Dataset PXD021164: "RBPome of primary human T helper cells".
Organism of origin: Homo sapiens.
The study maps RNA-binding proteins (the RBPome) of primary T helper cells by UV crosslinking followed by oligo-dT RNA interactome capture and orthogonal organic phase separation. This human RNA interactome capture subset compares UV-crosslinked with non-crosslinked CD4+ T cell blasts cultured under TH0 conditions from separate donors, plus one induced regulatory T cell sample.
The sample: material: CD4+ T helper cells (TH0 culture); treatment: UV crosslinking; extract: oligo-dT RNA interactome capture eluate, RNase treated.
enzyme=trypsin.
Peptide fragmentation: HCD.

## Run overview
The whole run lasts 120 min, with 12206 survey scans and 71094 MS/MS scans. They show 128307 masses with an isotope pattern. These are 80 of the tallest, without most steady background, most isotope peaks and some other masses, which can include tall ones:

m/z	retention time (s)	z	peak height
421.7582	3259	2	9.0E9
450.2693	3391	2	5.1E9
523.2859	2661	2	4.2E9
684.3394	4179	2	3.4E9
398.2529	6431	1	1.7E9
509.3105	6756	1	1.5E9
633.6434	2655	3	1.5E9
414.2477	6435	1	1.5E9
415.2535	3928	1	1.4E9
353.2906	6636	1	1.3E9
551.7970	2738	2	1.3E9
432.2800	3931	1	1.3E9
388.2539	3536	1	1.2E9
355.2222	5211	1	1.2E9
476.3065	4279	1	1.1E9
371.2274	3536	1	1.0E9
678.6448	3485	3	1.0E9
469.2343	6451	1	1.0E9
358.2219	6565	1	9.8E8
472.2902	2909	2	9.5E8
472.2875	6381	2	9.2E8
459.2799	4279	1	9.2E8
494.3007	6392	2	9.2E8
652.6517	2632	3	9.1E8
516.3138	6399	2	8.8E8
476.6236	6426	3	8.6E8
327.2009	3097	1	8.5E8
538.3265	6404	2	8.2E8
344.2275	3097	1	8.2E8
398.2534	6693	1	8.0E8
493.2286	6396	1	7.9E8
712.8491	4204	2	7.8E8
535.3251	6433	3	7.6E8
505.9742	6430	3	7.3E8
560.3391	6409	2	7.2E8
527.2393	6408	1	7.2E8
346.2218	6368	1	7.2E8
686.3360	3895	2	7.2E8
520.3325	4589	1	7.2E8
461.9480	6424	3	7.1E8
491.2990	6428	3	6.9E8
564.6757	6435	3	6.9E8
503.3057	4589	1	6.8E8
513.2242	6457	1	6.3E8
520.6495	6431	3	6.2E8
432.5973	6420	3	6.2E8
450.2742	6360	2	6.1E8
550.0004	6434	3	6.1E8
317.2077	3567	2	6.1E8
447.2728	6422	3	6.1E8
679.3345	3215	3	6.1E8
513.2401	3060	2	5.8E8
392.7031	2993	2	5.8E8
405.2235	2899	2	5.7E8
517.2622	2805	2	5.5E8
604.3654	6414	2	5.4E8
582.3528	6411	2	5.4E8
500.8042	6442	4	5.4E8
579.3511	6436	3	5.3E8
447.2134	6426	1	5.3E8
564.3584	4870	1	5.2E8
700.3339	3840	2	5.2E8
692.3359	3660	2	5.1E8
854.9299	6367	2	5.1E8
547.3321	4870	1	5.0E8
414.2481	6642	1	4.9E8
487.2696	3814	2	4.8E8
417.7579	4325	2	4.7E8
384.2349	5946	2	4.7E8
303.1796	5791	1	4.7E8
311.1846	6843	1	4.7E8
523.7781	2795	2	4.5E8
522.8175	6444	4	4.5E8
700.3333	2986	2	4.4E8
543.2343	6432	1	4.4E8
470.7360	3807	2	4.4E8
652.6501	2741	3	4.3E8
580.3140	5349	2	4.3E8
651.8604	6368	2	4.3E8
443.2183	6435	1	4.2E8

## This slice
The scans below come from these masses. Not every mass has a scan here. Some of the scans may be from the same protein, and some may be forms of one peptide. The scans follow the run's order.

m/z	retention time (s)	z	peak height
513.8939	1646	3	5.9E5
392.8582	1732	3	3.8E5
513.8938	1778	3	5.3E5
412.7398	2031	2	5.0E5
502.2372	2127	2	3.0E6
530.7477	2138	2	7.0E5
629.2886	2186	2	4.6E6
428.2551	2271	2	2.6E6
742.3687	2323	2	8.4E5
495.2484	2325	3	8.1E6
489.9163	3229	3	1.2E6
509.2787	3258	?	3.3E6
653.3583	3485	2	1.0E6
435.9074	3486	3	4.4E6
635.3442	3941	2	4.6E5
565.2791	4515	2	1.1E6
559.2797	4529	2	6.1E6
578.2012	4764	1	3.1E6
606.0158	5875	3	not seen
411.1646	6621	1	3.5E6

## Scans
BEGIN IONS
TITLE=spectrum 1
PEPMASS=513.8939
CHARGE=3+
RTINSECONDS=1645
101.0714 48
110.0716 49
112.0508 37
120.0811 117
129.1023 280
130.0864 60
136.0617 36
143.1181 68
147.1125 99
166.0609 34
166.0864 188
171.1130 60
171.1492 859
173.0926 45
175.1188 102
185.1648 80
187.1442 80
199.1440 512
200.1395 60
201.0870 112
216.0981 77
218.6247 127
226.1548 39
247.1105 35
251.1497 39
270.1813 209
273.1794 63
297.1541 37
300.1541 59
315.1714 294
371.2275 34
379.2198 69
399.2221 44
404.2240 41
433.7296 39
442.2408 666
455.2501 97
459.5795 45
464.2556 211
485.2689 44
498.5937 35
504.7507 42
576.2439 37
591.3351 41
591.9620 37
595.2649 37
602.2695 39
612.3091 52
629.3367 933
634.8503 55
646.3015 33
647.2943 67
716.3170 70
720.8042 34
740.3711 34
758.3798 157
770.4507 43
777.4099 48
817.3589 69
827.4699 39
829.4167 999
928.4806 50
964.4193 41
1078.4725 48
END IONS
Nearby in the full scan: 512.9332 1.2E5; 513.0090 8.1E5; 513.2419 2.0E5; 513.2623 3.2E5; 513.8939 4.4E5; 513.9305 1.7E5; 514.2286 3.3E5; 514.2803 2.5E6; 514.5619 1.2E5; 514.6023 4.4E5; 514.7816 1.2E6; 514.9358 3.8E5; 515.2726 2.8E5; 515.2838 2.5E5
Candidate: VM(+15.99)SQNFTNC(+57.02)H(+57.02)TK
Confidence: favoured
From: Ras GTPase-activating protein-binding protein 1 (G3BP1, Q13283), if the peptide is right
Fragment ions:
442.2408 → y3+
129.1023 → y1-H2O+
120.0811 → Imm-F
147.1125 → y1+
716.3170 → y5+
817.3589 → y6+
130.0864 → y1-NH3+
110.0716 → Imm-H
101.0714 → Imm-Q
1078.4725 → y8+
964.4193 → y7+
602.2695 → y4+
576.2439 → b5+
247.1105 → b2+
720.8042 → y11++

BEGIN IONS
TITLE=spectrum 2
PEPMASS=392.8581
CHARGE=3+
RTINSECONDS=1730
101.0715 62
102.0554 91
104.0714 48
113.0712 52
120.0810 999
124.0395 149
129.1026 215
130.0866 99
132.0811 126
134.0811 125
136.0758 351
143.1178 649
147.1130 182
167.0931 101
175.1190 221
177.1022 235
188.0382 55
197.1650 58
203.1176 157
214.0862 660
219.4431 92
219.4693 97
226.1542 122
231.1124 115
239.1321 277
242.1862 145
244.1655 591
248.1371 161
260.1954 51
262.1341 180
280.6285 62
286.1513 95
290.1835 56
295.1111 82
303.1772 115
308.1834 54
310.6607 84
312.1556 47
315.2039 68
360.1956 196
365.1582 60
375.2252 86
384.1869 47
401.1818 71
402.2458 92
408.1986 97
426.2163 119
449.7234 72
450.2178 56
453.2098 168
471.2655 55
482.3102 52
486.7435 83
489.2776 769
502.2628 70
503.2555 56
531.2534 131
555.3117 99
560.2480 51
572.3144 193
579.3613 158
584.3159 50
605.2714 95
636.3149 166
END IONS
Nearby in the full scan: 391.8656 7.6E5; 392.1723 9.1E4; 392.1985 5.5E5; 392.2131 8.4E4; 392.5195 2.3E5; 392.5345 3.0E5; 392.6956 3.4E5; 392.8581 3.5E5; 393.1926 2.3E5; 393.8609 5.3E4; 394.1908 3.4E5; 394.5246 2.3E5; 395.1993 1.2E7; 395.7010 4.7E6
Candidate: (+57.02)-FREDEQAPK
Confidence: uncertain
Next best: FRE(+57.02)DEQAPK - outside chance; FRED(+57.02)EQAPK - outside chance
From: Protein CASC3 (CASC3, O15234), if the peptide is right
Fragment ions under the best match:
120.0810 → Imm-F
244.1655 → y2+
177.1022 → a1+
129.1026 → y1-H2O+
572.3144 → y5+
147.1130 → y1+
226.1542 → y2-H2O+
130.0866 → y1-NH3+
605.2714 → b4+
102.0554 → Imm-E
486.7435 → y8++
401.1818 → internal-RED
315.2039 → y3+
101.0715 → Imm-Q

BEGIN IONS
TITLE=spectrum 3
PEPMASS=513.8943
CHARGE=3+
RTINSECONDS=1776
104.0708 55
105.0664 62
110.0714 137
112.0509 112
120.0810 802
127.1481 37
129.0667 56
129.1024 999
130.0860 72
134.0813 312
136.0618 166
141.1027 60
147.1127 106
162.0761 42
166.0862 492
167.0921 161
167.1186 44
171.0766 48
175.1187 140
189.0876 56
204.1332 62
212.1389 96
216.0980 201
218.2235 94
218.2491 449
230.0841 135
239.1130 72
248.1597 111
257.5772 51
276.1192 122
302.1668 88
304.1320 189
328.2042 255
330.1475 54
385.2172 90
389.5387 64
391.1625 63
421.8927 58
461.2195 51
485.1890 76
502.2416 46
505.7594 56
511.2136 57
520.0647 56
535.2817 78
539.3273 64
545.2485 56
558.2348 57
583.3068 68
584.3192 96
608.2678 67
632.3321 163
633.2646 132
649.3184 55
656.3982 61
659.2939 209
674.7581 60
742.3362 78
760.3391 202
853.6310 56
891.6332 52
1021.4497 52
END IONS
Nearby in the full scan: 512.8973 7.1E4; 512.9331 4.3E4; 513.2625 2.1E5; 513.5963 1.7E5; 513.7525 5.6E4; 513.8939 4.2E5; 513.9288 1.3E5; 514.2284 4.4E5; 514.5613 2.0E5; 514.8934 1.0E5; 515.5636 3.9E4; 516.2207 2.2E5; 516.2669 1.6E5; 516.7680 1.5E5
Candidate: (+57.02)-VM(+15.99)SQNFTNC(+57.02)HTK
Confidence: probable
From: Ras GTPase-activating protein-binding protein 1 (G3BP1, Q13283)
Fragment ions:
129.1024 → a1+
120.0810 → Imm-F
659.2939 → y5+
760.3391 → y6+
216.0980 → internal-SQ
304.1320 → b2+
110.0714 → Imm-H
633.2646 → b5+
248.1597 → y2+
147.1127 → y1+
385.2172 → y3+
130.0860 → y1-NH3+
239.1130 → internal-HT
391.1625 → b3+
545.2485 → y4+
330.1475 → y5++
1021.4497 → y8+

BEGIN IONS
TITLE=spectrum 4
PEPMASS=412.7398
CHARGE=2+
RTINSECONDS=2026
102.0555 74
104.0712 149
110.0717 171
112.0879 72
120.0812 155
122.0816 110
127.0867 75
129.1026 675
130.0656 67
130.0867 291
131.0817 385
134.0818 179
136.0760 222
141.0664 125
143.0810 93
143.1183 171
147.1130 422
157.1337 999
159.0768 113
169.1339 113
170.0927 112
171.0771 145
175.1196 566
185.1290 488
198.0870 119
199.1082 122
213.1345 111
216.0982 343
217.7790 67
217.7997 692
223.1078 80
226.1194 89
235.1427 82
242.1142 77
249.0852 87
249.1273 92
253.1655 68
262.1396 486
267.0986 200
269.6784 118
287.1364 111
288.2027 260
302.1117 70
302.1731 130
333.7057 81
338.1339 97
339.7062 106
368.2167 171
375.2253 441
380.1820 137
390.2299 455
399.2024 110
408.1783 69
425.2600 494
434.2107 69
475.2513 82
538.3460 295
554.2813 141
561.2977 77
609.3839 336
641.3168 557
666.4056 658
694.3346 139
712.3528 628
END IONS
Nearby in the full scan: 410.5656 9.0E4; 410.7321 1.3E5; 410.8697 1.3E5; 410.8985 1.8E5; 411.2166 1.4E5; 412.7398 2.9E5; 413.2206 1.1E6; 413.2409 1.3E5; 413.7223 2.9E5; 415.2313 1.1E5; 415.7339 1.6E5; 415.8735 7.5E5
Candidate: (+57.02)-TGALHLR
Confidence: probable
From: Protein CASC3 (CASC3, O15234)
Fragment ions:
666.4056 → y6+
175.1196 → y1+
425.2600 → y3+
131.0817 → a1+
216.0982 → b2+
609.3839 → y5+
538.3460 → y4+
288.2027 → y2+
110.0717 → Imm-H
198.0870 → b2-H2O+
269.6784 → y4++
159.0768 → b1+
287.1364 → b3+
333.7057 → y6++
112.0879 → Imm-R-NH3

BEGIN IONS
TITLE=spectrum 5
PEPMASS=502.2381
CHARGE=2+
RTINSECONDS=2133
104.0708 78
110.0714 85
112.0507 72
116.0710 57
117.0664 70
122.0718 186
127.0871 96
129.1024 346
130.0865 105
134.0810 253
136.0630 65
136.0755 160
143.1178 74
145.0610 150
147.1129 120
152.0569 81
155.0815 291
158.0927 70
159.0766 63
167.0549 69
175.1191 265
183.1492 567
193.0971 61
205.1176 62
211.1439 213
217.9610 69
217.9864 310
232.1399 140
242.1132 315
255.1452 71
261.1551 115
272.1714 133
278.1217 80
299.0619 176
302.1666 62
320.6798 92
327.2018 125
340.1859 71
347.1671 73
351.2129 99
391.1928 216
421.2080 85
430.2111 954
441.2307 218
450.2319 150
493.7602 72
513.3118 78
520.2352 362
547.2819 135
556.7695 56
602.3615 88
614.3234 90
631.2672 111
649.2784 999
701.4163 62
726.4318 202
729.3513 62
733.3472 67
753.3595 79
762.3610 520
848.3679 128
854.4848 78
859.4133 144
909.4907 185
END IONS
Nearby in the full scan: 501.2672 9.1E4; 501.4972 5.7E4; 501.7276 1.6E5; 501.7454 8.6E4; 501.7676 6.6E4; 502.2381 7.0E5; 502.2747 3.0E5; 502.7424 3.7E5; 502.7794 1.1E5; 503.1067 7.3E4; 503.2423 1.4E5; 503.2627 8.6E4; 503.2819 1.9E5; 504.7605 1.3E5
Candidate: SGPLEESER
Confidence: secure
From: Coiled-coil domain-containing protein 9 (CCDC9, Q9Y3X0)
Fragment ions:
649.2784 → y5+
430.2111 → y7++
762.3610 → y6+
520.2352 → y4+
242.1132 → b3+
175.1191 → y1+
391.1928 → y3+
145.0610 → b2+
859.4133 → y7+
631.2672 → y5-H2O+
421.2080 → y7-H2O++
340.1859 → internal-PLE
117.0664 → a2+
158.0927 → y1-NH3+

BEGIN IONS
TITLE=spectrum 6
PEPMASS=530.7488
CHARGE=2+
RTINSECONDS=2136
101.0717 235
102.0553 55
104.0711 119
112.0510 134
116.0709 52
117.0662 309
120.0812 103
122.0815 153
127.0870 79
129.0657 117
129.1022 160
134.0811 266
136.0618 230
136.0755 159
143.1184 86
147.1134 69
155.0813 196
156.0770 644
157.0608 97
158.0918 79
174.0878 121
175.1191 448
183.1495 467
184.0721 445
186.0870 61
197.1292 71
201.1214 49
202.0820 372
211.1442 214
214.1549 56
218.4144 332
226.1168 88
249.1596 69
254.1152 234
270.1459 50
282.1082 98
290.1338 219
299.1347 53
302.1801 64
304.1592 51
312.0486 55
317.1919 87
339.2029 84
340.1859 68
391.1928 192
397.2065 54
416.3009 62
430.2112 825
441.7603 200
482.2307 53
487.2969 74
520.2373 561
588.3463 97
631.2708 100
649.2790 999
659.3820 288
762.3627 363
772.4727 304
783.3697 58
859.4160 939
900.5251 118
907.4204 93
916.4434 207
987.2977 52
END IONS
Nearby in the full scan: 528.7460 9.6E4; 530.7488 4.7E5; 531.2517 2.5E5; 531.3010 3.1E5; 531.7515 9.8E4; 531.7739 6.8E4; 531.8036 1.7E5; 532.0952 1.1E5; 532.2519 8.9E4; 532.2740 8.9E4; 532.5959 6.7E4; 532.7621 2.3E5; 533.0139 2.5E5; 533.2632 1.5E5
Compared with scan 5, the neutral mass is about 57.02 Da heavier. The peaks in common include scan 5's y1+, y3+, y4+, y5+, y6+, y7+ and y7++. Moved by the same mass: that scan's b2+ to 202.0820, b3+ to 299.1347.
Candidate: (+57.02)-SGPLEESER
Confidence: probable
From: Coiled-coil domain-containing protein 9 (CCDC9, Q9Y3X0)
Fragment ions:
649.2790 → y5+
859.4160 → y7+
430.2112 → y7++
520.2373 → y4+
183.1495 → internal-PL-CO
175.1191 → y1+
184.0721 → b2-H2O+
202.0820 → b2+
762.3627 → y6+
117.0662 → a1+
211.1442 → internal-PL
916.4434 → y8+
155.0813 → internal-GP
391.1928 → y3+
174.0878 → a2+
631.2708 → y5-H2O+
127.0870 → internal-GP-CO
158.0918 → y1-NH3+
340.1859 → internal-PLE
102.0553 → Imm-E
397.2065 → internal-GPLE
299.1347 → b3+
304.1592 → y2+

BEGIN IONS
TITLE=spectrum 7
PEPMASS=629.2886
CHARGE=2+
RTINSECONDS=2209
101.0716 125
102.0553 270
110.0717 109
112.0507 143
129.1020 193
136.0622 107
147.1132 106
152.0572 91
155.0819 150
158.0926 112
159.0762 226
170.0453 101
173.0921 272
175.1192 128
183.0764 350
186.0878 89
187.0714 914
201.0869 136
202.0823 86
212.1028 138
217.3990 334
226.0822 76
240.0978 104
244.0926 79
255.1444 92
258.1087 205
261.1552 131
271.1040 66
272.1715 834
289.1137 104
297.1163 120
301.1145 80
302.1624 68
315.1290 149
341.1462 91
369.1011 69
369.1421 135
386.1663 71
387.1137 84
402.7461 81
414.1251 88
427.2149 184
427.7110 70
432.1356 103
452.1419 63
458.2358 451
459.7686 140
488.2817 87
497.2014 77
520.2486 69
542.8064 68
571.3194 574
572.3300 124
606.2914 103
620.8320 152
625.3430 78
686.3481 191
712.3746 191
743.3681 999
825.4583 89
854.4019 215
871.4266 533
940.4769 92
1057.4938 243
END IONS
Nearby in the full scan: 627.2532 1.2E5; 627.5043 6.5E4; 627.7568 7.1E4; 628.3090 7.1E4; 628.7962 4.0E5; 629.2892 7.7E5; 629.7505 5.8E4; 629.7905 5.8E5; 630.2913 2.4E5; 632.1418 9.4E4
Candidate: EAGEQGDIE(+57.02)PR
Confidence: probable
From: Ras GTPase-activating protein-binding protein 1 (G3BP1, Q13283)
Fragment ions:
743.3681 → y6+
187.0714 → internal-GE
272.1715 → y2+
571.3194 → y4+
871.4266 → y7+
458.2358 → y3+
183.0764 → b2-H2O+
173.0921 → a2+
102.0553 → a1+
1057.4938 → y9+
159.0762 → internal-GE-CO
854.4019 → y7-NH3+
258.1087 → b3+
686.3481 → y5+
427.2149 → y7-H2O++
315.1290 → internal-GEQ
201.0869 → b2+
369.1421 → b4-H2O+
175.1192 → y1+
101.0716 → Imm-Q
158.0926 → y1-NH3+
240.0978 → b3-H2O+
255.1444 → y2-NH3+
186.0878 → internal-QG
301.1145 → internal-QGD
497.2014 → b5-H2O+
386.1663 → internal-AGEQ
520.2486 → y9-H2O++

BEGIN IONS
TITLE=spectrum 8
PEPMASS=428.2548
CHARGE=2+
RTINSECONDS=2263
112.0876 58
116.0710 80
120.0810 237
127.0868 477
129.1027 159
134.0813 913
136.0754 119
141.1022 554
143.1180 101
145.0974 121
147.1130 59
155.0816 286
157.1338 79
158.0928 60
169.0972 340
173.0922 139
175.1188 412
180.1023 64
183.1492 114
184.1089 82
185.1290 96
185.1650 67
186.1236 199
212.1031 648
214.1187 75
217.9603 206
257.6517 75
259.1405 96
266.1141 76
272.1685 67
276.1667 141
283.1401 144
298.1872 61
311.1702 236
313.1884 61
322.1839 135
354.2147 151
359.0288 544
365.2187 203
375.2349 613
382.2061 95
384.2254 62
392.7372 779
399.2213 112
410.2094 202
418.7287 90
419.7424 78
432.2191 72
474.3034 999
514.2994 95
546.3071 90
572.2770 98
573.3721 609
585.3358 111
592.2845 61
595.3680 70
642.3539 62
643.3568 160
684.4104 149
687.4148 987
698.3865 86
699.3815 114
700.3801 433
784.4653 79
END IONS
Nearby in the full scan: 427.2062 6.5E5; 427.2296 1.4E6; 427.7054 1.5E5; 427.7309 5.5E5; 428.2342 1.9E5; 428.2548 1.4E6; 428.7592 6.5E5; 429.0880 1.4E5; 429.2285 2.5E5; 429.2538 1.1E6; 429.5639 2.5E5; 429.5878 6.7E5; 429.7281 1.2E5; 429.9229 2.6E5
Candidate: APNVVVTR
Confidence: secure
From: Rho GDP-dissociation inhibitor 2 (ARHGDIB, P52566)
Fragment ions:
474.3034 → y4+
687.4148 → y6+
392.7372 → y7++
212.1031 → internal-PN
375.2349 → y3+
573.3721 → y5+
141.1022 → a2+
175.1188 → y1+
169.0972 → b2+
311.1702 → internal-PNV
186.1236 → internal-NV-CO
354.2147 → a4+
283.1401 → b3+
276.1667 → y2+
259.1405 → y2-NH3+
382.2061 → b4+
184.1089 → internal-PN-CO
784.4653 → y7+
419.7424 → precursor-NH3++
266.1141 → b3-NH3+
214.1187 → internal-NV
384.2254 → y7-NH3++
313.1884 → internal-NVV
158.0928 → y1-NH3+
112.0876 → Imm-R-NH3

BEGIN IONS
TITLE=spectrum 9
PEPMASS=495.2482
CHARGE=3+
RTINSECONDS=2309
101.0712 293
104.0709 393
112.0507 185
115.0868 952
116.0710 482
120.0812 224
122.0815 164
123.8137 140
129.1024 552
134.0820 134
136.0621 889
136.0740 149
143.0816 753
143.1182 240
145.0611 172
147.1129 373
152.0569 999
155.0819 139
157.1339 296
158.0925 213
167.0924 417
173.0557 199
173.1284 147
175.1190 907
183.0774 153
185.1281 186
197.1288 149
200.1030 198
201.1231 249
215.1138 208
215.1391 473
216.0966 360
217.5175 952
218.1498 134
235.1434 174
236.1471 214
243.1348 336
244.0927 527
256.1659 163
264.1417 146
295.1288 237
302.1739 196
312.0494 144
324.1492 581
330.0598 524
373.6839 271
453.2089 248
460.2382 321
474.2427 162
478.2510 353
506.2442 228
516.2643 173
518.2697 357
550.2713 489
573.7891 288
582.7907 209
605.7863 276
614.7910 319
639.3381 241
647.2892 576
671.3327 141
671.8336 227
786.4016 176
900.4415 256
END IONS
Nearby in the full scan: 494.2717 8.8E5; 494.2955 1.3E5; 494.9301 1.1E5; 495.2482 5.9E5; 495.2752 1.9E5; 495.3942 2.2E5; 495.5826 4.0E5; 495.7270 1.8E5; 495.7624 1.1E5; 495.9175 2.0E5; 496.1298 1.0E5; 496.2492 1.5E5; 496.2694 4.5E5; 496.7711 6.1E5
Candidate: AALEAQNALH(+57.02)NM(+15.99)K
Confidence: favoured
From: CUGBP Elav-like family member 1 (CELF1, Q92879), if the peptide is right
Fragment ions:
115.0868 → a2+
143.0816 → b2+
129.1024 → y1-H2O+
550.2713 → y9++
147.1129 → y1+
518.2697 → y9-CH4SO++
614.7910 → y10++
101.0712 → Imm-Q
605.7863 → y10-H2O++
900.4415 → y7+
639.3381 → y11-CH4SO++
671.8336 → y11++ isotope
582.7907 → y10-CH4SO++
256.1659 → b3+
671.3327 → y11++

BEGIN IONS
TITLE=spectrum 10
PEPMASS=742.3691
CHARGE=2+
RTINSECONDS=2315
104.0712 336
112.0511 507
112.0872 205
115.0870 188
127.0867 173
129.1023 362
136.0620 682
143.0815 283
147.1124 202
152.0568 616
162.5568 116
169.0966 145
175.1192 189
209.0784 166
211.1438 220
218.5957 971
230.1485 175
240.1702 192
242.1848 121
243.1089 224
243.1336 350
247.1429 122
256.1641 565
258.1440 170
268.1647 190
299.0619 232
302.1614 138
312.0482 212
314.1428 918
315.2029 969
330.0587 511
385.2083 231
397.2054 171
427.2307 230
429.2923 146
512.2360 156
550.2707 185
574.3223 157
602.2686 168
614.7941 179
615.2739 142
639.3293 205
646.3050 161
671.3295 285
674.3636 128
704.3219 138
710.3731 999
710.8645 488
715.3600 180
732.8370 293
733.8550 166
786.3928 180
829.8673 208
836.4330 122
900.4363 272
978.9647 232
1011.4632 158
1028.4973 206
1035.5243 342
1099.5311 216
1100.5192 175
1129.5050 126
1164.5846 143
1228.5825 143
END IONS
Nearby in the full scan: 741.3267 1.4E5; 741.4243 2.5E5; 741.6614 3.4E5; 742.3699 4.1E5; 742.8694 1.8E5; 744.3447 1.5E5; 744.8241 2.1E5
Candidate: AALEAQNALH(+57.02)NM(+15.99)K
Confidence: favoured
From: CUGBP Elav-like family member 1 (CELF1, Q92879), if the peptide is right
Fragment ions:
710.3731 → precursor-CH4SO++
256.1641 → b3+
129.1023 → y1-H2O+
671.3295 → y11++
143.0815 → b2+
900.4363 → y7+
385.2083 → b4+
427.2307 → internal-QNAL
1099.5311 → y9+
1028.4973 → y8+
639.3293 → y11-CH4SO++
147.1124 → y1+
115.0870 → a2+
550.2707 → y9++
786.3928 → y6+
715.3600 → y5+
614.7941 → y10++
230.1485 → y2-CH4SO+
602.2686 → y4+
733.8550 → precursor-NH3++
1011.4632 → y8-NH3+
1228.5825 → y10+
836.4330 → y7-CH4SO+

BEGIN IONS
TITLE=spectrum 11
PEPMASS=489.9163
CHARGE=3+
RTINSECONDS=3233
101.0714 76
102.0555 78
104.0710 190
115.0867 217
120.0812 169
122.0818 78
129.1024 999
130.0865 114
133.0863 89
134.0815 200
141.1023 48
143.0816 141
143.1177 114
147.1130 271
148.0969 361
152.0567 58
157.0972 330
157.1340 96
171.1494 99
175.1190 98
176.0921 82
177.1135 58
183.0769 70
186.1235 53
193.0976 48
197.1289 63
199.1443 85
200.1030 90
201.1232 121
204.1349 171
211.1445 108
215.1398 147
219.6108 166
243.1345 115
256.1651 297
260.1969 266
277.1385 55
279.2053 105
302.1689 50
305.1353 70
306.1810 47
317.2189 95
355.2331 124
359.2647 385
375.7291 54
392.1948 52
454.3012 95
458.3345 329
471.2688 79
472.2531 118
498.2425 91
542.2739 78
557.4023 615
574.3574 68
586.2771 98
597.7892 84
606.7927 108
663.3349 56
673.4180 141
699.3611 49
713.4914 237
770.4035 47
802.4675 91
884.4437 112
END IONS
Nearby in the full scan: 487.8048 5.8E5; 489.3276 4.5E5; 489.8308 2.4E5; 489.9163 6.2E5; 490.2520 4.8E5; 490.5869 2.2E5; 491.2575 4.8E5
Candidate: AALEAQNALH(+57.02)NMK
Confidence: probable
From: CUGBP Elav-like family member 1 (CELF1, Q92879)
Fragment ions:
129.1024 → y1-H2O+
256.1651 → b3+
147.1130 → y1+
115.0867 → a2+
143.0816 → b2+
130.0865 → y1-NH3+
884.4437 → y7+
606.7927 → y10++
586.2771 → y4+
498.2425 → y8-NH3++
597.7892 → y10-H2O++
542.2739 → y9++
102.0555 → Imm-E
101.0714 → Imm-Q
663.3349 → y11++
392.1948 → y3+
699.3611 → y5+
770.4035 → y6+

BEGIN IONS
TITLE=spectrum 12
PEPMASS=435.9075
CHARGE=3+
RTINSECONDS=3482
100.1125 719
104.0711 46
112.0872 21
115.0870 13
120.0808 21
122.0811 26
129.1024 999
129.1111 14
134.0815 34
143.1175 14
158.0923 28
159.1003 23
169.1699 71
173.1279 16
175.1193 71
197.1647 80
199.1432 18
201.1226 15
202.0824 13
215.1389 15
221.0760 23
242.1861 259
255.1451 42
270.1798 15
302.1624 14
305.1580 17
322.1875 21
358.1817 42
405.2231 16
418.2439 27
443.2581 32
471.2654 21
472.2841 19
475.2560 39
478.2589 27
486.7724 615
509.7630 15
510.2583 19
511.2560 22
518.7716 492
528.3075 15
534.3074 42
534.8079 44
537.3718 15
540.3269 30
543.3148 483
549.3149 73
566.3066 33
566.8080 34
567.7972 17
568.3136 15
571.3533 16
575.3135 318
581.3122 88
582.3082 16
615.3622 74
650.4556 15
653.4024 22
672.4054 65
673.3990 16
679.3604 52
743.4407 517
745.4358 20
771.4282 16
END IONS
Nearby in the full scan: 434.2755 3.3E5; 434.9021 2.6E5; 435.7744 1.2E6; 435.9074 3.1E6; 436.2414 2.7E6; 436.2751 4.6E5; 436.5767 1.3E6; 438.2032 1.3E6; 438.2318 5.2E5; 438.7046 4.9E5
Candidate: (+57.02)-VLSNRPIM(+15.99)FR
Confidence: probable
From: Ras GTPase-activating protein-binding protein 1 (G3BP1, Q13283)
Fragment ions:
129.1024 → a1+
486.7724 → y8-CH4SO++
518.7716 → y8++
543.3148 → y9-CH4SO++
575.3135 → y9++
242.1861 → a2+
615.3622 → y5-CH4SO+
175.1193 → y1+
679.3604 → y5+
358.1817 → internal-SNR
475.2560 → y7++
566.8080 → b9++ isotope
566.3066 → b9++
443.2581 → y7-CH4SO++
158.0923 → y1-NH3+
471.2654 → internal-LSNR
322.1875 → y2+
112.0872 → Imm-R-NH3
120.0808 → Imm-F
510.2583 → y8-NH3++
305.1580 → y2-NH3+
582.3082 → y4+
405.2231 → y3-CH4SO+
173.1279 → internal-LS-CO
270.1798 → b2+
201.1226 → internal-LS
509.7630 → y8-H2O++
202.0824 → internal-SN

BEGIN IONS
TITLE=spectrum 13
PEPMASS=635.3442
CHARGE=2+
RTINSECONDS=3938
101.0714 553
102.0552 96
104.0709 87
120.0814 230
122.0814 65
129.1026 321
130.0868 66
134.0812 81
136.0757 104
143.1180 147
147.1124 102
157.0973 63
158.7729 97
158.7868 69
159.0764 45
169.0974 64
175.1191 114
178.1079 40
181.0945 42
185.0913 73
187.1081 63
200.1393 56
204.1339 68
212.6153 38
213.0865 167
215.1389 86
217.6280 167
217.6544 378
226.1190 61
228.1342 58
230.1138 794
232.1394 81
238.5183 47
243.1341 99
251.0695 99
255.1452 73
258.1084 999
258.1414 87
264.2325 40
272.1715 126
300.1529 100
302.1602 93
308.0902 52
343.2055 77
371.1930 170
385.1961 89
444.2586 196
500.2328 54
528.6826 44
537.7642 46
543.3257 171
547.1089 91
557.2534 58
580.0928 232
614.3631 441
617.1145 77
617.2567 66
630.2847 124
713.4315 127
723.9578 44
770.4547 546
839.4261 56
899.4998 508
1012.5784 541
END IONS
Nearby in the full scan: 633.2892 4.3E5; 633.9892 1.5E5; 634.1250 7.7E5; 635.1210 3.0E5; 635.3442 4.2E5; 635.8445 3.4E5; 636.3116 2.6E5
Candidate: (+57.02)-AELEGVAVTAPR
Confidence: uncertain
Next best: AE(+57.02)LEGVAVTAPR - outside chance
From: Coiled-coil domain-containing protein 9 (CCDC9, Q9Y3X0), if the peptide is right
Fragment ions under the best match:
258.1084 → b2+
230.1138 → a2+
101.0714 → a1+
770.4547 → y8+
1012.5784 → y10+
899.4998 → y9+
614.3631 → y6+
129.1026 → internal-GV-CO
444.2586 → y4+
543.3257 → y5+
371.1930 → b3+
713.4315 → y7+
272.1715 → y2+
175.1191 → y1+
243.1341 → internal-EL
102.0552 → Imm-E
215.1389 → internal-EL-CO
343.2055 → y3+
255.1452 → y2-NH3+
169.0974 → internal-AP
157.0973 → internal-GV
228.1342 → internal-GVA
557.2534 → b5+
500.2328 → b4+

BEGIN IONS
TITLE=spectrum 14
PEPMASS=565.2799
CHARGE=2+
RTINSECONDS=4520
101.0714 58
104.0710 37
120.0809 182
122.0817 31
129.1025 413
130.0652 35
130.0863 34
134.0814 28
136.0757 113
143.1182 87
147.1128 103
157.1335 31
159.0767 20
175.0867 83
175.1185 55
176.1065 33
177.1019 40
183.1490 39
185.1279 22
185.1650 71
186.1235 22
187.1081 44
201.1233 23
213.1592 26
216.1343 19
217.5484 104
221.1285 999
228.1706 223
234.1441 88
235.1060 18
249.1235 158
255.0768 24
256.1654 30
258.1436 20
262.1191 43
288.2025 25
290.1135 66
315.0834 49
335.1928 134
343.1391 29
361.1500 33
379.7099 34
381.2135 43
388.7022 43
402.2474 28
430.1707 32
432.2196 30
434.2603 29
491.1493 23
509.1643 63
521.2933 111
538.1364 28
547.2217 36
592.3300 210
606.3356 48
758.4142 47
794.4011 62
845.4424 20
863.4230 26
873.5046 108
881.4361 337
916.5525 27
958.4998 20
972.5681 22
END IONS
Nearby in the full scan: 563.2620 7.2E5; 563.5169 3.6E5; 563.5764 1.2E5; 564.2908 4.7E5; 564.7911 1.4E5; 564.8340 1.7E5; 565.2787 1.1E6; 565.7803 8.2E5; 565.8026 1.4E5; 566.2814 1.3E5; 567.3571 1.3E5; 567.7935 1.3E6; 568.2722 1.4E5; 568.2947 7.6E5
Candidate: TFSW(+15.99)ASVTSK
Confidence: probable
From: Ras GTPase-activating protein-binding protein 1 (G3BP1, Q13283)
Fragment ions:
221.1285 → a2+
129.1025 → y1-H2O+
881.4361 → y8+
592.3300 → y6+
120.0809 → Imm-F
249.1235 → b2+
335.1928 → y3+
521.2933 → y5+
147.1128 → y1+
234.1441 → y2+
290.1135 → internal-SW(+15.99)
794.4011 → y7+
187.1081 → internal-SV
388.7022 → y7-H2O++
262.1191 → internal-SW(+15.99)-CO
130.0863 → y1-NH3+
361.1500 → internal-SW(+15.99)A
432.2196 → y8-H2O++
434.2603 → y4+
343.1391 → internal-SW(+15.99)A-H2O
863.4230 → y8-H2O+
201.1233 → internal-VT
159.0767 → internal-AS
258.1436 → internal-ASV
216.1343 → y2-H2O+
235.1060 → internal-FS

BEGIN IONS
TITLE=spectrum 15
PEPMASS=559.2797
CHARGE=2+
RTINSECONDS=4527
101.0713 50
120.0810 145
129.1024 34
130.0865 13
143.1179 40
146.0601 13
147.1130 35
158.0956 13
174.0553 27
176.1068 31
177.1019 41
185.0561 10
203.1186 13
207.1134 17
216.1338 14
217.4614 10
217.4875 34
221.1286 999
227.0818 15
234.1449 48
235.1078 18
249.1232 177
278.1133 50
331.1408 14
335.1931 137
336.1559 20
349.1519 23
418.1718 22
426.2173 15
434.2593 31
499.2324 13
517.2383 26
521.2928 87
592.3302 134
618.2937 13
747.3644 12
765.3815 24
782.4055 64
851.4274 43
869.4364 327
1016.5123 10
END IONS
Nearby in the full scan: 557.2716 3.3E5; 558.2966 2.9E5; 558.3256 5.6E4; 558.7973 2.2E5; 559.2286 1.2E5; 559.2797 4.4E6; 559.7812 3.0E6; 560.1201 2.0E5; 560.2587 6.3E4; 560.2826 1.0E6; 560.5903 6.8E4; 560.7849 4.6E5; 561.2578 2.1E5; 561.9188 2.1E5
Relative to scan 14, this peptide measures about 12.00 Da lighter. Recurring here: scan 14's b2+, y1+, y2+, y3+, y4+, y5+ and y6+. Shifted by that mass: that scan's y7+ to 782.4055, y8+ to 869.4364.
Candidate: TFSW(+3.99)ASVTSK
Confidence: probable
From: Ras GTPase-activating protein-binding protein 1 (G3BP1, Q13283)
Fragment ions:
221.1286 → a2+
869.4364 → y8+
249.1232 → b2+
120.0810 → Imm-F
335.1931 → y3+
592.3302 → y6+
521.2928 → y5+
782.4055 → y7+
278.1133 → internal-SW(+3.99)
234.1449 → y2+
851.4274 → y8-H2O+
147.1130 → y1+
129.1024 → y1-H2O+
434.2593 → y4+
765.3815 → y7-NH3+
349.1519 → internal-SW(+3.99)A
336.1559 → b3+
235.1078 → internal-FS
207.1134 → internal-FS-CO
426.2173 → y8-H2O++
216.1338 → y2-H2O+
331.1408 → internal-SW(+3.99)A-H2O
130.0865 → y1-NH3+
1016.5123 → y9+

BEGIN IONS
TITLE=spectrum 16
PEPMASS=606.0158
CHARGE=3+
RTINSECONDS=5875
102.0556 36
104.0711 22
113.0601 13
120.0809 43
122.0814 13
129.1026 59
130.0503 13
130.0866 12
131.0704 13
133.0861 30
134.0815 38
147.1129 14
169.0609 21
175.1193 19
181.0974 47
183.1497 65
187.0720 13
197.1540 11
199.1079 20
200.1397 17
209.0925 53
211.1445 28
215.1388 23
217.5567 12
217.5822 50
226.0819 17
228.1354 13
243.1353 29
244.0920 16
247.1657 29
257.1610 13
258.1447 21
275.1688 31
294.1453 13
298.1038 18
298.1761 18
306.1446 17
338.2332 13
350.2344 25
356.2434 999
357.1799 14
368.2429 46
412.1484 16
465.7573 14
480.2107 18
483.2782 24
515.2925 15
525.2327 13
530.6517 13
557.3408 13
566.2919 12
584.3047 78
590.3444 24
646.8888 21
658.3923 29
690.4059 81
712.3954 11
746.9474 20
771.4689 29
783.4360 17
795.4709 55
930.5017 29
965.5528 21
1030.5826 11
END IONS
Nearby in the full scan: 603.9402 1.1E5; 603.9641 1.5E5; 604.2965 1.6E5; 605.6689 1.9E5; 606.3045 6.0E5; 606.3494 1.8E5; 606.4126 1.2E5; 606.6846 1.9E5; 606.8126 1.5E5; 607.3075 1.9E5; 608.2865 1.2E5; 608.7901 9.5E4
Candidate: EPPLSLTIH(+57.02)LTSPVVR
Confidence: probable
From: Interleukin enhancer-binding factor 3 (ILF3, Q12906)
Fragment ions:
690.4059 → y12++
795.4709 → y14++
209.0925 → b2-H2O+
102.0556 → a1+
771.4689 → y7+
658.3923 → y6+
483.2782 → y8++
590.3444 → y10++
965.5528 → y8+
646.8888 → y11++
199.1079 → a2+
746.9474 → y13++
175.1193 → y1+
306.1446 → b3-H2O+
257.1610 → y2-NH3+
557.3408 → y5+
530.6517 → y14+++

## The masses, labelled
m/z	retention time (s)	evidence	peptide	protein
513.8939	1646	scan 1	VM(+15.99)SQNFTNC(+57.02)H(+57.02)TK (uncertain)	G3BP1, if the peptide is right
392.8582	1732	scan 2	(+57.02)-FREDEQAPK (only a guess)	CASC3, if the peptide is right
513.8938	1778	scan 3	(+57.02)-VM(+15.99)SQNFTNC(+57.02)HTK	G3BP1
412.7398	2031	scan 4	(+57.02)-TGALHLR	CASC3
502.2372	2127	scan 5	SGPLEESER	CCDC9
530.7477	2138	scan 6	(+57.02)-SGPLEESER	CCDC9
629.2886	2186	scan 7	EAGEQGDIE(+57.02)PR	G3BP1
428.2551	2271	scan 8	APNVVVTR	ARHGDIB
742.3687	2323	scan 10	AALEAQNALH(+57.02)NM(+15.99)K (uncertain)	CELF1, if the peptide is right
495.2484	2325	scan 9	AALEAQNALH(+57.02)NM(+15.99)K (uncertain)	CELF1, if the peptide is right
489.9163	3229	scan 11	AALEAQNALH(+57.02)NMK	CELF1
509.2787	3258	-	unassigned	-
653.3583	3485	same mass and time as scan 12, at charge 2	(+57.02)-VLSNRPIM(+15.99)FR	G3BP1
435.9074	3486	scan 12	(+57.02)-VLSNRPIM(+15.99)FR	G3BP1
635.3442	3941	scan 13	(+57.02)-AELEGVAVTAPR (uncertain)	CCDC9, if the peptide is right
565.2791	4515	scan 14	TFSW(+15.99)ASVTSK	G3BP1
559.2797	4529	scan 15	TFSW(+3.99)ASVTSK	G3BP1
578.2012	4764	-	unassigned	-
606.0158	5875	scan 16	EPPLSLTIH(+57.02)LTSPVVR	ILF3
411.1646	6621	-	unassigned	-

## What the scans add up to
- Scans 3, 7, 12, 14 and 15: 4 peptides of Ras GTPase-activating protein-binding protein 1 (G3BP1, Q13283). These scans cover residues 65-76, 248-257, 321-331 and 394-403 of its 466 residues. Scan 1 may belong here too.